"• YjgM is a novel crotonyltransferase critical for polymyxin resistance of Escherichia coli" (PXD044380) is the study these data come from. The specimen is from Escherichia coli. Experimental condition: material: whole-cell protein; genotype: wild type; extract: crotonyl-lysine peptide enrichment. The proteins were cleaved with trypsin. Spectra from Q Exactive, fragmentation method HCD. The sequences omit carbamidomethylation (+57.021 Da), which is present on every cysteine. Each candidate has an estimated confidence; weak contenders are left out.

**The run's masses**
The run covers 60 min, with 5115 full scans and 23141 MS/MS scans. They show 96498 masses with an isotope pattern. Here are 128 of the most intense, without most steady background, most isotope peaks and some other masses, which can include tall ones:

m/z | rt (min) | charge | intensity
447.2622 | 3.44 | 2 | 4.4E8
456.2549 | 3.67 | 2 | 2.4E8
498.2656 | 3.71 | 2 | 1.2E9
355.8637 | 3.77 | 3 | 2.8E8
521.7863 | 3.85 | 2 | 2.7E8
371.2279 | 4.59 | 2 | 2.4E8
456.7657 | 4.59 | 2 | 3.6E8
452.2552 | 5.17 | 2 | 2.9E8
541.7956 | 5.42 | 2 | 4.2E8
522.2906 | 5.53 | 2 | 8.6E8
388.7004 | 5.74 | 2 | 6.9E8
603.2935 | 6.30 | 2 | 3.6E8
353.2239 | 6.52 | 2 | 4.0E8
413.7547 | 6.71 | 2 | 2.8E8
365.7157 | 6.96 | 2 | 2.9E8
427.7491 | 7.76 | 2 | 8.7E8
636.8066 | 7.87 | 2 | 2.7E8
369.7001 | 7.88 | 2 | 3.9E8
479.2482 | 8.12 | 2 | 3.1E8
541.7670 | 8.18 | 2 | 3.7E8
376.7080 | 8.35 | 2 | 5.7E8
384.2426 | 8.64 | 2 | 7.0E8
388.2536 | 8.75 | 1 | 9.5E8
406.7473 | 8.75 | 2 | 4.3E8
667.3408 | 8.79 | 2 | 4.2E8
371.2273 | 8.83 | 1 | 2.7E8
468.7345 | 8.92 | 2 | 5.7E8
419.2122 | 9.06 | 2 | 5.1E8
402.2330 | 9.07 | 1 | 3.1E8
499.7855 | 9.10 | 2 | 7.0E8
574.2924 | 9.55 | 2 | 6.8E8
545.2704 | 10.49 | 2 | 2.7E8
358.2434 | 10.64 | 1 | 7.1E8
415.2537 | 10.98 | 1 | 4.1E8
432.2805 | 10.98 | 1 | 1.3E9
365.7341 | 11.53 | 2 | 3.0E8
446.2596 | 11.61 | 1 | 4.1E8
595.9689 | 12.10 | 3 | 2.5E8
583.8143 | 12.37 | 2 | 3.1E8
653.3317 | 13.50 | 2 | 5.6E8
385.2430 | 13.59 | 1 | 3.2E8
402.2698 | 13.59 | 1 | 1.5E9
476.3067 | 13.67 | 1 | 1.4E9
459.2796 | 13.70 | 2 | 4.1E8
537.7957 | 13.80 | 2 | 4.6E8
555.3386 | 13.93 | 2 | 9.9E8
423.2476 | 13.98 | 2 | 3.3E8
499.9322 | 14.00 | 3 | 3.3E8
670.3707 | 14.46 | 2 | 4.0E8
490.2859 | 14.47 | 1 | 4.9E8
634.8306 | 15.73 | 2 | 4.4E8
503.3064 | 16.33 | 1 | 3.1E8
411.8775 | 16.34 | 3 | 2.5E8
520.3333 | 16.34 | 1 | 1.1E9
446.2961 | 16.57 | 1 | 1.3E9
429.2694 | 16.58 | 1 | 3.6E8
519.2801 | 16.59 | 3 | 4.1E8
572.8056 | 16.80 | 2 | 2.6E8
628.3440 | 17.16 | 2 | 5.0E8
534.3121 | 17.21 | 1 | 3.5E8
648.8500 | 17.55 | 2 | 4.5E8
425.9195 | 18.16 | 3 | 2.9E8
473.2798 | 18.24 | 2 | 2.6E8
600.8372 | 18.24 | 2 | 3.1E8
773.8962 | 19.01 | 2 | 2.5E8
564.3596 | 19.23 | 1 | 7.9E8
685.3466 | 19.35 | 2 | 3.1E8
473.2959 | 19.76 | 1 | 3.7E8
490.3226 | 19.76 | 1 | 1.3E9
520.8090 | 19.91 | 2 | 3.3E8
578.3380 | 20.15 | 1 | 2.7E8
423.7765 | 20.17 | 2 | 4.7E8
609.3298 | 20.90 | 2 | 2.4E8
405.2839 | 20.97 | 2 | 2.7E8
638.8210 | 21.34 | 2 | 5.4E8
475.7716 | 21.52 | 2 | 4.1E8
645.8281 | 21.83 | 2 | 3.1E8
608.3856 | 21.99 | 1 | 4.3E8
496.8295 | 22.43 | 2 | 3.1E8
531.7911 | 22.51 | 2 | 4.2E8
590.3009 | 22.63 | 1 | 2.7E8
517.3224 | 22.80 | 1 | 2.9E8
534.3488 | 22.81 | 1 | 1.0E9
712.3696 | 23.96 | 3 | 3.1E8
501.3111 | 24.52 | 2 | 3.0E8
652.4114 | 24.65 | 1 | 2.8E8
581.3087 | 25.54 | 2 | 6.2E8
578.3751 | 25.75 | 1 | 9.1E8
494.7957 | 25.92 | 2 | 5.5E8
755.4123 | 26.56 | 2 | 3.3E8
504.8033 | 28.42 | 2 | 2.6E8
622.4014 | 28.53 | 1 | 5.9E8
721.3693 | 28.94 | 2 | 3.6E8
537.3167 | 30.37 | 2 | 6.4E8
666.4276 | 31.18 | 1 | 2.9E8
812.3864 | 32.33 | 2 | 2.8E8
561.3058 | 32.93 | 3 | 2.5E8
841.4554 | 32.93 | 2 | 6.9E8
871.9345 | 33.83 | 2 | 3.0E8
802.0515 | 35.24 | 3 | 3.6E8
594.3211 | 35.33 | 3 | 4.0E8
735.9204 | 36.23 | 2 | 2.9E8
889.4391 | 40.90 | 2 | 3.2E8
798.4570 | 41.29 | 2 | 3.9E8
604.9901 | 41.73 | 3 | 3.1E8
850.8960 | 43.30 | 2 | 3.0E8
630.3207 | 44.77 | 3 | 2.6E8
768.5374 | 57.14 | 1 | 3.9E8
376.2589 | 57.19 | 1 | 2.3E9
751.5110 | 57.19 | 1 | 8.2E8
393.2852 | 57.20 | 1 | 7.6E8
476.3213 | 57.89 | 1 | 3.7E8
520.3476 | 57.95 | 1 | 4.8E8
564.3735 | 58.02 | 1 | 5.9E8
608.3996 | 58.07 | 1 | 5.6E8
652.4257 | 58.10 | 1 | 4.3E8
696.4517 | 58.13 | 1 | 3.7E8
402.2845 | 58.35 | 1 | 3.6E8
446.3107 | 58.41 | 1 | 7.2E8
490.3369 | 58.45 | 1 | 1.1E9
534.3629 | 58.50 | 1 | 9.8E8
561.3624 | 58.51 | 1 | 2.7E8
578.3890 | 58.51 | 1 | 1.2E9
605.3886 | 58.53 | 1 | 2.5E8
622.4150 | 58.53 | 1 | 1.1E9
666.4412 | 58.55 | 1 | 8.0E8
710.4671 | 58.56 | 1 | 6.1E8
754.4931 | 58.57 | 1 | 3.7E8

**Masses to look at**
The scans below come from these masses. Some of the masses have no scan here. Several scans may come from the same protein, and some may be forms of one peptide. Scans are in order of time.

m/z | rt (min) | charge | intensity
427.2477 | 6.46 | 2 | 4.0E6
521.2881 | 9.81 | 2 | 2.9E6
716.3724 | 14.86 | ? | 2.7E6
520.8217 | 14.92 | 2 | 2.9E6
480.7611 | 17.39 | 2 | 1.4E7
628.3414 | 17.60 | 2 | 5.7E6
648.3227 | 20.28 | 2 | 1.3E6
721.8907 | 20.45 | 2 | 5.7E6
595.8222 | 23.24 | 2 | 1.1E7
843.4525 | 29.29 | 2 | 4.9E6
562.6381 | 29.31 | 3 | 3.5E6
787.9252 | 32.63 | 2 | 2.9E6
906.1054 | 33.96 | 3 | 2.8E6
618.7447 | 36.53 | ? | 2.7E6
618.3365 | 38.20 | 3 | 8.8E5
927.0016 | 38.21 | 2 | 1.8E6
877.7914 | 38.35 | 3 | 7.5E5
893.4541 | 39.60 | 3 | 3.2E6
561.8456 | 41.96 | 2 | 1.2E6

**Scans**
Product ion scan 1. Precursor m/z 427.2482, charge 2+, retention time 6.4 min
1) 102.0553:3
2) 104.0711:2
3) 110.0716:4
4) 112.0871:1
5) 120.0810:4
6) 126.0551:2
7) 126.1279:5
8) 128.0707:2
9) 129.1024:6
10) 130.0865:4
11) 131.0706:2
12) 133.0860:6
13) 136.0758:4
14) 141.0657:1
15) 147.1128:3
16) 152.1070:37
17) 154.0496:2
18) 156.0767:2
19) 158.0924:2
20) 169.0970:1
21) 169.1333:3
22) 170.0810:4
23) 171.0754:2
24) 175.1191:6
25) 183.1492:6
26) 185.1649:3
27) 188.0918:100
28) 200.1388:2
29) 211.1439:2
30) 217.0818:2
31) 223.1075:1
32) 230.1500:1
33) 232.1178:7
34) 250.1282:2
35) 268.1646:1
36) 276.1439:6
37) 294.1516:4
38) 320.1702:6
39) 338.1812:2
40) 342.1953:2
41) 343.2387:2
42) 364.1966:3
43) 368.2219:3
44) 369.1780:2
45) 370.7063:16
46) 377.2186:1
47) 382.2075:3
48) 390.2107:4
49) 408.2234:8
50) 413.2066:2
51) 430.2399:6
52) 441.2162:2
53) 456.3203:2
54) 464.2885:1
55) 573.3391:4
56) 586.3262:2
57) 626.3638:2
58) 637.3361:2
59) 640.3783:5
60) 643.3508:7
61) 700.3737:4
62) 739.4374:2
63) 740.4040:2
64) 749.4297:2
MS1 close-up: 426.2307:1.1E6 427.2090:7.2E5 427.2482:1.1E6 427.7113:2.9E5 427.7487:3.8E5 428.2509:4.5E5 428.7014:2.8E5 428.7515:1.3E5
What it could be: {"NLK[+68.0262]PSAR": 0.90}
Matched peaks: 112.09 imm. R-NH3, 158.09 y1-NH3, 175.12 y1, 200.14 a2, 413.21 y4-NH3, 430.24 y4, 626.36 y5, 739.44 y6

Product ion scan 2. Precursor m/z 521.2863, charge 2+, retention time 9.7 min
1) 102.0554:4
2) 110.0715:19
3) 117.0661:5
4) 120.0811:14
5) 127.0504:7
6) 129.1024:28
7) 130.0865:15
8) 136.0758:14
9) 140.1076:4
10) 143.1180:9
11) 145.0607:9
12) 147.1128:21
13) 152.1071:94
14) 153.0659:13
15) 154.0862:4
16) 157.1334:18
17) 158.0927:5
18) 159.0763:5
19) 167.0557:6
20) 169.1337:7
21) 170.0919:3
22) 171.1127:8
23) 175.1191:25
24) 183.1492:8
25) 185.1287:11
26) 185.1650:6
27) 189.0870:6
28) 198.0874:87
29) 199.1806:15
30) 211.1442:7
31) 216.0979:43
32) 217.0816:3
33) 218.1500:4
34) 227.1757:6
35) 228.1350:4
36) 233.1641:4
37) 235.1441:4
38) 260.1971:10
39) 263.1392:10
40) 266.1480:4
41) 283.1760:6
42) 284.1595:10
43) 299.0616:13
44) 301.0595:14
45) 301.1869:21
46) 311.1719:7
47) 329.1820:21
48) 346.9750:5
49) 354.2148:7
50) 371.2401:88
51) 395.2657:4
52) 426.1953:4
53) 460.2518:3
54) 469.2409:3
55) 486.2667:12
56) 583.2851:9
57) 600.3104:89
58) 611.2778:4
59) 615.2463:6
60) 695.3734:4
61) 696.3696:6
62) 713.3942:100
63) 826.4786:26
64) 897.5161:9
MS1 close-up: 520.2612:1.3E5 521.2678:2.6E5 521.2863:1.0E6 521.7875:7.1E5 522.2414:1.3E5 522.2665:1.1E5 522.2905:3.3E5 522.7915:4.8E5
What it could be: {"GSALINDK[+68.0262]R": 0.99}
Matched peaks: 117.07 a2, 127.05 b2-H2O, 145.06 b2, 157.13 int(AL-CO), 158.09 y1-NH3, 159.08 int(SA), 175.12 y1, 185.13 int(AL), 198.09 b3-H2O, 199.18 int(LI-CO), 216.10 b3, 227.18 int(LI), 228.14 int(IN), 301.19 a4, 311.17 b4-H2O, 329.18 b4, 354.21 y2-NH3, 371.24 y2, 426.20 int(NDK[+68.0262]), 469.24 y3-NH3, 486.27 y3, 583.29 y4-NH3, 600.31 y4, 696.37 y5-NH3, 713.39 y5, 826.48 y6, 897.52 y7

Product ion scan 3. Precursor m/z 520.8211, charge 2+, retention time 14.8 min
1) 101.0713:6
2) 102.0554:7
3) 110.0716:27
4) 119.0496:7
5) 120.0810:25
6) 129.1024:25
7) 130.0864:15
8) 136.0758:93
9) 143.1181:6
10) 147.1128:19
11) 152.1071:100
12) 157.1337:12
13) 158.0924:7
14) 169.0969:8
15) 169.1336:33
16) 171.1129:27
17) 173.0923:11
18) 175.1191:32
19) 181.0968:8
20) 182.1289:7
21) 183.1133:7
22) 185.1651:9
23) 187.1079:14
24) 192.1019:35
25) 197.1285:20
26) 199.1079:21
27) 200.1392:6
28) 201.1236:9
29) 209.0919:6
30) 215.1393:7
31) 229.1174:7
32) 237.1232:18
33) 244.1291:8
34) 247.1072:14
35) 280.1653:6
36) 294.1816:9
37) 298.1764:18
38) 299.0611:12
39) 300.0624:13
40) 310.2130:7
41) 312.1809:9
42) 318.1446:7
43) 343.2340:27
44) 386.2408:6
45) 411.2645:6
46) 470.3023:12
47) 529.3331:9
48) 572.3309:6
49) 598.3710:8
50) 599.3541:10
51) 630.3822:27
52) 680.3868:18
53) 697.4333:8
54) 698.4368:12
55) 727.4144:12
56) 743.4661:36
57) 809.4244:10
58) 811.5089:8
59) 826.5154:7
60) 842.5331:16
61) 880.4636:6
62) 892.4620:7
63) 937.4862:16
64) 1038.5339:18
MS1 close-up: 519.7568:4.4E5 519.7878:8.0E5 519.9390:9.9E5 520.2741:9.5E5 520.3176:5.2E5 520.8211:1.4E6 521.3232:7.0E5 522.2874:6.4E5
What it could be: {"TPVLTSVK[+68.0262]K": 0.99}
Matched peaks: 129.10 y1-H2O, 130.09 y1-NH3, 147.11 y1, 171.11 a2, 181.10 b2-H2O, 199.11 b2, 280.17 b3-H2O, 298.18 b3, 310.21 int(PVL), 343.23 y2, 411.26 b4, 470.30 y8^2, 529.33 y4, 630.38 y5, 743.47 y6, 842.53 y7

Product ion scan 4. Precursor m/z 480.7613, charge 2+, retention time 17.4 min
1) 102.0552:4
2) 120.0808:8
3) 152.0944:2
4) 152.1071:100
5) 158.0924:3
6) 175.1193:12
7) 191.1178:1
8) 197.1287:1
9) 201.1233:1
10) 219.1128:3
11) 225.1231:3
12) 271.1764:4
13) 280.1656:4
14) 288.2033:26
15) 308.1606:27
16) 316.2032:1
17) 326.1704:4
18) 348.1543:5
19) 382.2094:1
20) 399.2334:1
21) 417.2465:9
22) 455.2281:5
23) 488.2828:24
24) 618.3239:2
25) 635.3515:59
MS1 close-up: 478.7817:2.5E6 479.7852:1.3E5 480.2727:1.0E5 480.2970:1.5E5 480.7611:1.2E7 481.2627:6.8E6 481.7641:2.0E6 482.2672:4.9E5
What it could be: {"EK[+68.0262]FAELR": 0.99}
Matched peaks: 102.06 a1, 120.08 imm. F, 158.09 y1-NH3, 175.12 y1, 191.12 int(FA-CO), 219.11 int(FA), 271.18 y2-NH3, 288.20 y2, 308.16 b2-H2O, 326.17 b2, 348.15 int(FAE), 399.23 y3-H2O, 417.25 y3, 455.23 b3-H2O, 488.28 y4, 618.32 y5-NH3, 635.35 y5

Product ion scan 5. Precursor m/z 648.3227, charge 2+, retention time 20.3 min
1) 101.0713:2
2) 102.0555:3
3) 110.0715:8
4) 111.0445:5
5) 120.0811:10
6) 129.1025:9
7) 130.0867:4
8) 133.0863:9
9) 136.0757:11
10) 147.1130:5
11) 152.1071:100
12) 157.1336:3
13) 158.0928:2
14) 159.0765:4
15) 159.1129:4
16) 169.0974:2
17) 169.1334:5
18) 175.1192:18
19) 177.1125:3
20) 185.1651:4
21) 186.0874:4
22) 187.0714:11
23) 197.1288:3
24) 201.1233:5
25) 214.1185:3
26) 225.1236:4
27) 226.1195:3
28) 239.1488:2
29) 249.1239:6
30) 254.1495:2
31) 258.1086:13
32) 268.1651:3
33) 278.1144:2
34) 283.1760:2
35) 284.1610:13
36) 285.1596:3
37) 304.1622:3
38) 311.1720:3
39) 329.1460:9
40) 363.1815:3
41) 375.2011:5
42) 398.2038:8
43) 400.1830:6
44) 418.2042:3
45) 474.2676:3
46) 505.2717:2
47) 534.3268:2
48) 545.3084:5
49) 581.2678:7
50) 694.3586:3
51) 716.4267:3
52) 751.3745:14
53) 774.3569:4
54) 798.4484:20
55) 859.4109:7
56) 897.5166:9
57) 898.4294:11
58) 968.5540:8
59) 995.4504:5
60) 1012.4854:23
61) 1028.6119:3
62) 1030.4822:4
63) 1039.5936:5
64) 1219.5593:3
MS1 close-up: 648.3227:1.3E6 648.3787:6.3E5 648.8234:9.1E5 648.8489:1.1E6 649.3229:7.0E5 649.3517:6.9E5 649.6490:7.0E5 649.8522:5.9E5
What it could be: {"SK[+68.0262]NFGLYNER": 0.90}
Matched peaks: 102.06 imm. E, 120.08 imm. F, 136.08 imm. Y, 158.09 y1-NH3, 175.12 y1, 284.16 b2, 304.16 y2, 398.20 b3, 418.20 y3, 581.27 y4, 694.36 y5, 751.37 y6, 995.45 y8-NH3, 1012.49 y8

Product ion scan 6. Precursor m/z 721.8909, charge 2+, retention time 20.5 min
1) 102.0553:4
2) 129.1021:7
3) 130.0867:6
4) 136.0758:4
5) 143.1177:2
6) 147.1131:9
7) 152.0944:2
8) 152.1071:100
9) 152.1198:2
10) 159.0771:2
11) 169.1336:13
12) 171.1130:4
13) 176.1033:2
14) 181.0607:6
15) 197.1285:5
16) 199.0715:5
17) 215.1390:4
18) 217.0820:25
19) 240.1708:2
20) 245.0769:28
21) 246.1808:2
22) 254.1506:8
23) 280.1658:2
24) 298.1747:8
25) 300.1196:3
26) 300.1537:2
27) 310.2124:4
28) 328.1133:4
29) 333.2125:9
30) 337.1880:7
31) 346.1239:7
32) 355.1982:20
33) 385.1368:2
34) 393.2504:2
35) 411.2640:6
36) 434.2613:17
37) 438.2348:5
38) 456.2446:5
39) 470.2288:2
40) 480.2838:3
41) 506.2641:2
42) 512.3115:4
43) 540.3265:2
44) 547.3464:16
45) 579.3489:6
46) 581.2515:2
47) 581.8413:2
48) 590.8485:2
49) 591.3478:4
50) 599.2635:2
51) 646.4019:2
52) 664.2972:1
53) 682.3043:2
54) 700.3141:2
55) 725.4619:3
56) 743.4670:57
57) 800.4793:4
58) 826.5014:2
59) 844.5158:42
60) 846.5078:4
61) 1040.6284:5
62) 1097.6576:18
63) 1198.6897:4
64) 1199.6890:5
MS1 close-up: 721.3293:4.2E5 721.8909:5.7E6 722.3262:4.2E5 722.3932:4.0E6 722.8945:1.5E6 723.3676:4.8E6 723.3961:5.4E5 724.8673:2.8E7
What it could be: {"DETGK[+68.0262]TPVLTSVK": 0.99}
Matched peaks: 102.06 imm. E, 129.10 y1-H2O, 130.09 y1-NH3, 147.11 y1, 159.08 int(TG), 169.13 int(PV-CO), 197.13 int(PV), 215.14 int(LT), 217.08 a2, 245.08 b2, 246.18 y2, 254.15 int(GK[+68.0262]), 280.17 int(K[+68.0262]T-H2O), 298.17 int(K[+68.0262]T), 310.21 int(PVL), 328.11 b3-H2O, 333.21 y3, 337.19 int(TGK[+68.0262]-H2O), 346.12 b3, 355.20 int(TGK[+68.0262]), 385.14 b4-H2O, 434.26 y4, 456.24 int(TGK[+68.0262]T), 512.31 y9-NH3^2, 540.33 y10-H2O^2, 547.35 y5, 581.25 b5-H2O, 590.85 y11-H2O^2, 591.35 y11-NH3^2, 599.26 b5, 682.30 b6-H2O, 700.31 b6, 725.46 y7-H2O, 743.47 y7, 826.50 y8-H2O, 844.52 y8, 1040.63 y9, 1097.66 y10, 1198.69 y11, 1199.69 y11+i

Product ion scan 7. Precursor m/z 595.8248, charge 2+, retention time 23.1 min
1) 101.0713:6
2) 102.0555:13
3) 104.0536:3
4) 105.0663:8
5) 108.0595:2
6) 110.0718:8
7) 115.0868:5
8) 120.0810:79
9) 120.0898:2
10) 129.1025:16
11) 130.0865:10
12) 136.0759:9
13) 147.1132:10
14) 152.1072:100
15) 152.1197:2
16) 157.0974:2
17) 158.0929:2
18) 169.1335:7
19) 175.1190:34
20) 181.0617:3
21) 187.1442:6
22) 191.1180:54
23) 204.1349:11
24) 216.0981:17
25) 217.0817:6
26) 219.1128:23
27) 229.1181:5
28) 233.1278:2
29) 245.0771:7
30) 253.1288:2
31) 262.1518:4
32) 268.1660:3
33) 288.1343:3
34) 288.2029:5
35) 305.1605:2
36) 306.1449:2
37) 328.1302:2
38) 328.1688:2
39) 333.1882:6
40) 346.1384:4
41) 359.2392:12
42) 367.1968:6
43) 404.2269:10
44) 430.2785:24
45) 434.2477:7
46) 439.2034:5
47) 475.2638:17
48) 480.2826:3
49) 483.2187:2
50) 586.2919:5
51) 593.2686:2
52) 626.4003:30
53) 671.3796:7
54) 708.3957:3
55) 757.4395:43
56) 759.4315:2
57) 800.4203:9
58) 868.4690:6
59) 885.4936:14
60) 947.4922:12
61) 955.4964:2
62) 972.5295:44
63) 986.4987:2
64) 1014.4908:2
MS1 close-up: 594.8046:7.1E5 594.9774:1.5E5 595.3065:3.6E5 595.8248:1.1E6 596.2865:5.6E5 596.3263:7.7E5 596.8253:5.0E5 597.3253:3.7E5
What it could be: {"AFSQMK[+68.0262]AAIR": 0.90}
Matched peaks: 101.07 imm. Q, 104.05 imm. M, 120.08 imm. F, 158.09 y1-NH3, 175.12 y1, 191.12 a2, 216.10 int(SQ), 219.11 b2, 268.17 int(K[+68.0262]A), 288.13 b3-H2O, 288.20 y2, 306.14 b3, 328.17 int(MK[+68.0262]), 359.24 y3, 430.28 y4, 626.40 y5, 757.44 y6, 868.47 y7-NH3, 885.49 y7, 955.50 y8-NH3, 972.53 y8

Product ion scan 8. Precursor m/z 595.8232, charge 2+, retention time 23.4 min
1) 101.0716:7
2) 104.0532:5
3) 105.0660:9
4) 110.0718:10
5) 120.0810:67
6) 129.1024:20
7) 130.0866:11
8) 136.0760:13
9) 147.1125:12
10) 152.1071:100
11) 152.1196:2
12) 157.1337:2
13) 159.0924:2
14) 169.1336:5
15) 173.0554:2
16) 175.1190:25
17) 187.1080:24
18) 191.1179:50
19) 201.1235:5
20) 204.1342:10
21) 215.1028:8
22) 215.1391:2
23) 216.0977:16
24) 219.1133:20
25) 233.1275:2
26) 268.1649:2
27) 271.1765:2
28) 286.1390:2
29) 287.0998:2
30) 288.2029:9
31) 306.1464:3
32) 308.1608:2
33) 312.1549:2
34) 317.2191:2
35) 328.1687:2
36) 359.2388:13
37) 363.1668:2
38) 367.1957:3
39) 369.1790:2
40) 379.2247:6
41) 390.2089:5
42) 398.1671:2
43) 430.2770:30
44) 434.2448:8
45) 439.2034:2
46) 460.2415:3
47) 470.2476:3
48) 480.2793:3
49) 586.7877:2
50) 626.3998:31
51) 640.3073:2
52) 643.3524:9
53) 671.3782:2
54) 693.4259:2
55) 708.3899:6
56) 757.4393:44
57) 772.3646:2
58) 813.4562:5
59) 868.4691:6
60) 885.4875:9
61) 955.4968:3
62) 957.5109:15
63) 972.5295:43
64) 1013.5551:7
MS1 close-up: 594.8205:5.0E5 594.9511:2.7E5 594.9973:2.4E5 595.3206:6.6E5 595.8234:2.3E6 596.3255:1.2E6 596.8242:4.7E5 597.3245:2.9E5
The same precursor as scan 7 and at about the same time. Shared peaks include scan 7's y1, y2, y3, y4, y5, y6, y7 and y8.
What it could be: {"AFSQMK[+68.0262]AAIR": 0.99}
Matched peaks: 101.07 imm. Q, 104.05 imm. M, 120.08 imm. F, 175.12 y1, 191.12 a2, 216.10 int(SQ), 219.11 b2, 268.16 int(K[+68.0262]A), 271.18 y2-NH3, 288.20 y2, 306.15 b3, 328.17 int(MK[+68.0262]), 359.24 y3, 363.17 int(FSQ), 379.22 y6^2, 430.28 y4, 626.40 y5, 757.44 y6, 868.47 y7-NH3, 885.49 y7, 955.50 y8-NH3, 972.53 y8

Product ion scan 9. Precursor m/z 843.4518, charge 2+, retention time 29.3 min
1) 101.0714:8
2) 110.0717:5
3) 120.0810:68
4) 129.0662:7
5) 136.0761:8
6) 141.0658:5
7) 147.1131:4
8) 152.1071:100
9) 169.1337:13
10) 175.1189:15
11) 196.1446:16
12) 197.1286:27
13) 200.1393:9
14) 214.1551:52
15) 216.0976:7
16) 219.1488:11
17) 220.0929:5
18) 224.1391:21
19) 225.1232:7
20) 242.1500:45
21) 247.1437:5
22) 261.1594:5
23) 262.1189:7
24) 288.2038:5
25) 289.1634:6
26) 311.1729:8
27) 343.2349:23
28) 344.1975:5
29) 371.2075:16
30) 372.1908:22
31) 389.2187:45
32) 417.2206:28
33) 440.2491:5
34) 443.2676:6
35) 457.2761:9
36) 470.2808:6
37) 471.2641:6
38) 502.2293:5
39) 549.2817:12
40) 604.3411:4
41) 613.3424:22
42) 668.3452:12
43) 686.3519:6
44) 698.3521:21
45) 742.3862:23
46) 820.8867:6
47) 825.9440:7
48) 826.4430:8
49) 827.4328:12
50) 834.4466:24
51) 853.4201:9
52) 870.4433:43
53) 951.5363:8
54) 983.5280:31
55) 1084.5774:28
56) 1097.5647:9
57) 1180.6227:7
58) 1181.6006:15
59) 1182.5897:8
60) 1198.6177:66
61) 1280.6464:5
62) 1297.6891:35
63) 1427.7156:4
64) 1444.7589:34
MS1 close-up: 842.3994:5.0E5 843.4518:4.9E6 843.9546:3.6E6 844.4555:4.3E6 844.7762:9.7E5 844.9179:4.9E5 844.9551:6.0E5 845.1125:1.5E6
What it could be: {"QLFVNTLQEK[+68.0262]GANR": 0.99}
Matched peaks: 101.07 a1, 120.08 imm. F, 129.07 int(GA), 175.12 y1, 214.16 a2, 216.10 int(NT), 219.15 int(FV-CO), 224.14 b2-H2O, 225.12 b2-NH3, 242.15 b2, 247.14 int(FV), 261.16 int(LF), 289.16 y2, 371.21 b3-H2O, 372.19 b3-NH3, 389.22 b3, 417.22 y4, 470.28 b4-H2O, 471.26 b4-NH3, 613.34 y5, 686.35 b6-NH3, 742.39 y6, 834.45 p-H2O^2, 853.42 y7-NH3, 870.44 y7, 983.53 y8, 1084.58 y9, 1181.60 y10-NH3, 1198.62 y10, 1297.69 y11, 1444.76 y12

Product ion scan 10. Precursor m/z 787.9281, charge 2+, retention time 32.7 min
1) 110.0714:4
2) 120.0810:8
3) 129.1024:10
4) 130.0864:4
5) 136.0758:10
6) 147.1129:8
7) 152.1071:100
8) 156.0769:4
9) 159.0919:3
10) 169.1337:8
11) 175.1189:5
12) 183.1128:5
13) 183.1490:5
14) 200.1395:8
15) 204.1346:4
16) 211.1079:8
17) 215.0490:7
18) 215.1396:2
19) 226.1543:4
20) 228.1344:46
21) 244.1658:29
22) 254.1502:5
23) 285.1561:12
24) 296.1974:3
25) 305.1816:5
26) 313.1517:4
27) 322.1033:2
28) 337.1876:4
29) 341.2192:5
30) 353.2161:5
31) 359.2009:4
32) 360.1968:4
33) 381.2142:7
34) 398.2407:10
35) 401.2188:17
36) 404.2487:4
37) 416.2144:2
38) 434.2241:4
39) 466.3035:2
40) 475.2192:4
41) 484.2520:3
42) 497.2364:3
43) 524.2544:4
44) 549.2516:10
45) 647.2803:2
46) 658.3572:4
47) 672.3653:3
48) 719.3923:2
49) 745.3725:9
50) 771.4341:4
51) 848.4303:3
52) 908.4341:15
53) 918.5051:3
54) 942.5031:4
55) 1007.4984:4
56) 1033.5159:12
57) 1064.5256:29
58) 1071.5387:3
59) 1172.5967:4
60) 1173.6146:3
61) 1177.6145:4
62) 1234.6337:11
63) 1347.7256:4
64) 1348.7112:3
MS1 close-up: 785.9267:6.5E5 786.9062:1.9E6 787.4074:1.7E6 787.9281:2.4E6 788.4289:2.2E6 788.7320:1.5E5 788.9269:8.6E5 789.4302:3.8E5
What it could be: {"INLGIGVYK[+68.0262]DETGK": 0.99}
Matched peaks: 129.10 y1-H2O, 130.09 y1-NH3, 136.08 imm. Y, 147.11 y1, 200.14 a2, 204.13 y2, 211.11 b2-NH3, 228.13 b2, 285.16 int(NLG), 305.18 y3, 341.22 b3, 381.21 b4-NH3, 398.24 b4, 416.21 y4-H2O, 434.22 y4, 475.22 int(YK[+68.0262]D), 524.25 y9-NH3^2, 549.25 y5, 745.37 y6, 908.43 y7, 1007.50 y8, 1064.53 y9, 1177.61 y10, 1234.63 y11, 1347.73 y12

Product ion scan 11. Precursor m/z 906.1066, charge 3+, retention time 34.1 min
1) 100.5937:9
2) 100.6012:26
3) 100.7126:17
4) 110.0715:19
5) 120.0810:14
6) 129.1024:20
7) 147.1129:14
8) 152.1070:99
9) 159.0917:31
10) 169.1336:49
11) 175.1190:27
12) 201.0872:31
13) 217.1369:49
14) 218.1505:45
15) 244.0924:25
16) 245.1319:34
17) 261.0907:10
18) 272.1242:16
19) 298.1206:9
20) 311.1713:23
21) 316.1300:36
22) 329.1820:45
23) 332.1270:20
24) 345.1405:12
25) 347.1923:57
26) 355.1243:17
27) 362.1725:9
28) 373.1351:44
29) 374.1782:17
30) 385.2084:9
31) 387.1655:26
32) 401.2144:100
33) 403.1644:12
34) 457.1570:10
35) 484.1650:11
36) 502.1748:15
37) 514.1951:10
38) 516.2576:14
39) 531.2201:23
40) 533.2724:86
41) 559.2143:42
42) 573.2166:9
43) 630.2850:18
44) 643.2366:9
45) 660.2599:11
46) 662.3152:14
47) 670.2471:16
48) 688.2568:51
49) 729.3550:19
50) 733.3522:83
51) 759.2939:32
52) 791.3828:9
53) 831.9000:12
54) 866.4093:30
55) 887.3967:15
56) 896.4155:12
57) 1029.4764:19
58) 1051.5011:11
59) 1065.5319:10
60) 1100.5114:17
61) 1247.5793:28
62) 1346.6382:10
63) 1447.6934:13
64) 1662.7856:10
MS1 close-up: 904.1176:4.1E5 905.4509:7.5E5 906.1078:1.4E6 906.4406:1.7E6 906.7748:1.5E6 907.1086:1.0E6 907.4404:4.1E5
What it could be: {"LMEAAVNK[+68.0262]ESGATVFAYHVNDPER": 0.99}
Matched peaks: 110.07 imm. H, 120.08 imm. F, 175.12 y1, 217.14 a2, 245.13 b2, 272.12 int(EAA), 329.18 int(GATV), 332.13 int(MEA), 345.14 int(ESGA), 374.18 b3, 401.21 y3, 403.16 int(MEAA), 630.29 y5, 729.36 b7, 831.90 y15^2, 866.41 y7, 896.42 y16^2, 1029.48 y8, 1051.50 y18^2, 1100.51 y9, 1247.58 y10, 1346.64 y11, 1447.69 y12, 1662.79 y15

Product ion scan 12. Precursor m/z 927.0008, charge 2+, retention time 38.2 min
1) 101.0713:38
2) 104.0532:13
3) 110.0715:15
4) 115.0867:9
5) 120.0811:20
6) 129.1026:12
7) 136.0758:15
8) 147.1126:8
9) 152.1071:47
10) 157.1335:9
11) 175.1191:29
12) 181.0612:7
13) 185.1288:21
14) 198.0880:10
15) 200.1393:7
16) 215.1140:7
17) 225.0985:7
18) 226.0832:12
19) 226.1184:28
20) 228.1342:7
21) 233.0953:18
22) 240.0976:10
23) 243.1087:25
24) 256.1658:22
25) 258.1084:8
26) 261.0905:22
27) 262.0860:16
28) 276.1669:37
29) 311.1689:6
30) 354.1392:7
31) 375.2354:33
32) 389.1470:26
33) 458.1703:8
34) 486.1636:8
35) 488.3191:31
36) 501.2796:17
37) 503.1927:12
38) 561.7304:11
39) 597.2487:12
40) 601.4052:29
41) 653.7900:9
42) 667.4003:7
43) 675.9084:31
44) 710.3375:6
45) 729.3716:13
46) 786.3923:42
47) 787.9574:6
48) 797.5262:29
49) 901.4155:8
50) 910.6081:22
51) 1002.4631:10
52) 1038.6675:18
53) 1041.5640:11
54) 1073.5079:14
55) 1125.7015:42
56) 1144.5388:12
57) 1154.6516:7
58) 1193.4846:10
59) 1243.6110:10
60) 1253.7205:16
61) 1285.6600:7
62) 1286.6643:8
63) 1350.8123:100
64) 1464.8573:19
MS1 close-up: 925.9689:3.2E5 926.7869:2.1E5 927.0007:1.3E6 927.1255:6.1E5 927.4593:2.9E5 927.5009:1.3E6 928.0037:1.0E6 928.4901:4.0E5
What it could be: {"MEQNPQSQLK[+68.0262]LLVTR": 0.99}
Matched peaks: 101.07 imm. Q, 104.05 imm. M, 175.12 y1, 215.11 int(QN-CO), 226.12 int(PQ), 233.10 a2, 240.10 int(EQ-H2O), 243.11 int(QN), 258.11 int(EQ), 261.09 b2, 276.17 y2, 375.24 y3, 389.15 b3, 486.16 b4-NH3, 488.32 y4, 503.19 b4, 601.41 y5, 667.40 y11-NH3^2, 675.91 y11^2, 787.96 y13-H2O^2, 797.53 y6, 910.61 y7, 1038.67 y8, 1125.70 y9, 1350.81 y11, 1464.86 y12

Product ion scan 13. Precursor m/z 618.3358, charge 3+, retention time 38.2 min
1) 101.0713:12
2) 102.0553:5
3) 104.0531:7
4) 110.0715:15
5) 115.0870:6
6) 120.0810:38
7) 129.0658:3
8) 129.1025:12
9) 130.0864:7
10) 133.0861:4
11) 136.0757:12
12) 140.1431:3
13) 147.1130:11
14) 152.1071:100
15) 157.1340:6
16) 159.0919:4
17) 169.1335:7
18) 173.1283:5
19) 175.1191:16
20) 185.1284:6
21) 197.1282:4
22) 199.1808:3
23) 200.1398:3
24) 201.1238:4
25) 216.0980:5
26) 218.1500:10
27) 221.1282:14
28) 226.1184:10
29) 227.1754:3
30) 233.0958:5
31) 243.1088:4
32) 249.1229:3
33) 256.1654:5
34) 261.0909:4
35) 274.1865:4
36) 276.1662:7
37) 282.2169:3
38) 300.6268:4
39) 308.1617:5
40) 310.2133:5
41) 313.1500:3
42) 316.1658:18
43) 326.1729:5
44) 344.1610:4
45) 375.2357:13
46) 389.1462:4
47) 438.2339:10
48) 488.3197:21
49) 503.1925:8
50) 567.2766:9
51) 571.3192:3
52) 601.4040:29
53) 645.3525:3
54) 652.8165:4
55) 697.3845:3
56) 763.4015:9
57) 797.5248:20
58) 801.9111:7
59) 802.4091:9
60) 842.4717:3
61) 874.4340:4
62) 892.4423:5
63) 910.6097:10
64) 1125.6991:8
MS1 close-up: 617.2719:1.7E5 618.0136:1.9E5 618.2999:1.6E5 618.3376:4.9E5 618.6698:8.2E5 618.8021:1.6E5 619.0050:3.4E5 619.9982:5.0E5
Same neutral mass as scan 12, in a different charge state and at about the same time. Recurring here: scan 12's y1, y2, y3, y4, y5, y6, y7 and y9.
What it could be: {"MEQNPQSQLK[+68.0262]LLVTR": 0.99}
Matched peaks: 101.07 imm. Q, 102.06 imm. E, 104.05 imm. M, 175.12 y1, 233.10 a2, 261.09 b2, 276.17 y2, 313.15 int(PQS), 375.24 y3, 389.15 b3, 488.32 y4, 503.19 b4, 601.40 y5, 797.52 y6, 910.61 y7, 1125.70 y9

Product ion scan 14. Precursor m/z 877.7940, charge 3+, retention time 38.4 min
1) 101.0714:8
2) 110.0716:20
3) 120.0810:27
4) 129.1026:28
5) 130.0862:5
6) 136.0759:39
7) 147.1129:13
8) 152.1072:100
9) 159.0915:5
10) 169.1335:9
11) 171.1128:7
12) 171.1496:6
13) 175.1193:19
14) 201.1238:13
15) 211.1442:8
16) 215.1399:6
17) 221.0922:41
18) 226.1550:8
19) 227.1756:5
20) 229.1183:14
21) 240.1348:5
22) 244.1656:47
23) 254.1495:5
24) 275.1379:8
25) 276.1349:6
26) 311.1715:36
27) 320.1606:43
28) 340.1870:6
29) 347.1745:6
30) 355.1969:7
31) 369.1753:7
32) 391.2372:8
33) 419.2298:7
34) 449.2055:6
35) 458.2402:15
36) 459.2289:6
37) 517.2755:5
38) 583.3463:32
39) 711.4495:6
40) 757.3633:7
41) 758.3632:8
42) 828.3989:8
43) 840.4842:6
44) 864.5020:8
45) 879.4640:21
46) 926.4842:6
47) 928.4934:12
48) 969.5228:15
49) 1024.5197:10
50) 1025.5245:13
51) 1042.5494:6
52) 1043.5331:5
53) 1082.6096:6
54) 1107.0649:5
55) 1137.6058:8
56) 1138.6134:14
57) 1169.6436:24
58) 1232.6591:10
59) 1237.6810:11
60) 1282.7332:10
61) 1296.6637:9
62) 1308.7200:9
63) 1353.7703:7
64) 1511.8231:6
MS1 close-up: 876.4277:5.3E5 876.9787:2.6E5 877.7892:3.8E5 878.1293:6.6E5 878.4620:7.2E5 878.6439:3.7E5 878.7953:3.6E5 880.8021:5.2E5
What it could be: {"YGVVEFDK[+68.0262]NGTAISLEEKPLEPK": 0.99}
Matched peaks: 120.08 imm. F, 129.10 y1-H2O, 130.09 y1-NH3, 136.08 imm. Y, 147.11 y1, 221.09 b2, 226.16 y2-H2O, 244.17 y2, 320.16 b3, 340.19 int(PLE), 355.20 y3-H2O, 391.24 a4, 419.23 b4, 583.35 y5, 840.48 y7, 969.52 y8, 1042.55 y18^2, 1082.61 y9, 1107.06 y19^2, 1169.64 y10, 1282.73 y11, 1353.77 y12, 1511.82 y14

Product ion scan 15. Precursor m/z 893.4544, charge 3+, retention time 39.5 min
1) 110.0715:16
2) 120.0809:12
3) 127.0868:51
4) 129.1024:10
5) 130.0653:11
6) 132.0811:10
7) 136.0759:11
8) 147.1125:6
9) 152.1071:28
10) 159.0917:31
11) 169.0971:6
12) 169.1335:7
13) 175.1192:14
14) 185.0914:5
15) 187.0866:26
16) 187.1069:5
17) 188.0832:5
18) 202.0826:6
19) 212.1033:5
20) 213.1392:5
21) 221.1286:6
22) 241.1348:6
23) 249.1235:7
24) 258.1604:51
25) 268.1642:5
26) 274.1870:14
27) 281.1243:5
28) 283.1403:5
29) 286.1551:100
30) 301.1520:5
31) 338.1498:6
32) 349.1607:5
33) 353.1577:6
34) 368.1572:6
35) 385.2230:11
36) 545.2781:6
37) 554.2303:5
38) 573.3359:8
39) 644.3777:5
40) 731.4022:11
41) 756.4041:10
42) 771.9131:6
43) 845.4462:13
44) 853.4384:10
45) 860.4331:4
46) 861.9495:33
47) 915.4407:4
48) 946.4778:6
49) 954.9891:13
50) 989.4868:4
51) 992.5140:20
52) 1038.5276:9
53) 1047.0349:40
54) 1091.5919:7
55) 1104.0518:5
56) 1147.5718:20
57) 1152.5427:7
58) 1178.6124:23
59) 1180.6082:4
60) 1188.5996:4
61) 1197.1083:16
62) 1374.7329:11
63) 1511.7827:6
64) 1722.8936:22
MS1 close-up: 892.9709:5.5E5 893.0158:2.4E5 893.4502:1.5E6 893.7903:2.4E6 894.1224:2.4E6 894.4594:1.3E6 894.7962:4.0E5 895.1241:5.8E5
What it could be: {"VWVSNPSWPNHK[+68.0262]SVFNSAGLEVR": 0.99}
Matched peaks: 110.07 imm. H, 120.08 imm. F, 159.09 imm. W, 169.10 int(VS-H2O), 175.12 y1, 185.09 int(PS), 187.11 int(VS), 202.08 int(SN), 212.10 int(NP), 258.16 a2, 274.19 y2, 283.14 int(VSN-H2O), 286.16 b2, 301.15 int(VSN), 349.16 int(PNH), 385.22 b3, 573.34 y5, 644.38 y6, 731.40 y7, 756.40 y13^2, 845.45 y8, 853.44 y15-NH3^2, 860.43 y22^3, 861.95 y15^2, 946.48 y16-NH3^2, 954.99 y16^2, 992.51 y9, 1038.53 y18-NH3^2, 1047.03 y18^2, 1091.59 y10, 1104.05 y19^2, 1147.57 y20^2, 1178.61 y11, 1188.60 y21-NH3^2, 1197.11 y21^2, 1374.73 y12, 1511.78 y13, 1722.89 y15

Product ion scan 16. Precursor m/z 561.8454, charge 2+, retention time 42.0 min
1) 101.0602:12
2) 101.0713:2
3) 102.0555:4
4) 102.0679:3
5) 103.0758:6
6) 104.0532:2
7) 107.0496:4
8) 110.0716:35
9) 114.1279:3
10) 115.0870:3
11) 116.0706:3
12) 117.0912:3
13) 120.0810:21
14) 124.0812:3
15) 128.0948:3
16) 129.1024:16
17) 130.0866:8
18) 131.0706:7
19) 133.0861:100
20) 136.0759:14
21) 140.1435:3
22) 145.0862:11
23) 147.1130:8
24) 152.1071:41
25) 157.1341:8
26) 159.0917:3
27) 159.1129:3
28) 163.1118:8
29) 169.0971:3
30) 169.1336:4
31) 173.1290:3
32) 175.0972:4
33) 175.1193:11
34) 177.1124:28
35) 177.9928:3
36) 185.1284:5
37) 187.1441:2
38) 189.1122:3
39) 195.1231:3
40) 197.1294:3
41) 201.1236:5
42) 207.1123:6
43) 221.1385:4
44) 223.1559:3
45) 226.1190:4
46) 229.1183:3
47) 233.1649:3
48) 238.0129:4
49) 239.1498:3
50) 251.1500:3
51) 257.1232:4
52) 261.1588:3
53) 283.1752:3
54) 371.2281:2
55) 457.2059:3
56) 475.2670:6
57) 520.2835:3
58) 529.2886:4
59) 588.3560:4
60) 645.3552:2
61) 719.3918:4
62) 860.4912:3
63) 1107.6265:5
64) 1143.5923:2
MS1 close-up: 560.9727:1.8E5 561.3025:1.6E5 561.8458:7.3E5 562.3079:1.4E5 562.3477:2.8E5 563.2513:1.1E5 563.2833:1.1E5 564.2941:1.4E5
What it could be: no peptide assigned

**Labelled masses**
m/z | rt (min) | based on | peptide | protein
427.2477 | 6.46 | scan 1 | NLK[+68.0262]PSAR | rfbA
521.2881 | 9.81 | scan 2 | GSALINDK[+68.0262]R | aspC
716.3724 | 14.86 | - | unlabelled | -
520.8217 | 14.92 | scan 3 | TPVLTSVK[+68.0262]K | aspC
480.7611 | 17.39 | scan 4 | EK[+68.0262]FAELR | rpoD
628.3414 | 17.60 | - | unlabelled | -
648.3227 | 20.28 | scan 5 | SK[+68.0262]NFGLYNER | aspC
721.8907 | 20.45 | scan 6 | DETGK[+68.0262]TPVLTSVK | aspC
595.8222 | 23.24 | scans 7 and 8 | AFSQMK[+68.0262]AAIR | aspC
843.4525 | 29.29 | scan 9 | QLFVNTLQEK[+68.0262]GANR | aspC
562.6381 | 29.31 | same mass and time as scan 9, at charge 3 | QLFVNTLQEK[+68.0262]GANR | aspC
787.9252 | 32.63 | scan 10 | INLGIGVYK[+68.0262]DETGK | aspC
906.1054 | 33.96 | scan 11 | LMEAAVNK[+68.0262]ESGATVFAYHVNDPER | rfbA
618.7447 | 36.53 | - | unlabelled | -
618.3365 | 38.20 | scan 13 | MEQNPQSQLK[+68.0262]LLVTR | rpoD
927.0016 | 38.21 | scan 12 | MEQNPQSQLK[+68.0262]LLVTR | rpoD
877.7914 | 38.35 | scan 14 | YGVVEFDK[+68.0262]NGTAISLEEKPLEPK | rfbA
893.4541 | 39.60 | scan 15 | VWVSNPSWPNHK[+68.0262]SVFNSAGLEVR | aspC
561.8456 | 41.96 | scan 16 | unlabelled | -

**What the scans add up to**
- Scans 1, 11 and 14: 3 peptides of Glucose-1-phosphate thymidylyltransferase 1 (rfbA, P37744). These scans cover residues 122-168 and 189-195 of its 293 residues.
- Scans 2, 3, 5, 6, 7, 8, 9, 10 and 15: 8 peptides of Aspartate aminotransferase (aspC, P00509). These scans cover residues 29-51, 86-94, 123-145, 245-254, 271-280 and 323-336 of its 396 residues.
- Scans 4, 12 and 13: 2 peptides of RNA polymerase sigma factor RpoD (rpoD, P00579). These scans cover residues 1-15 and 219-225 of its 613 residues.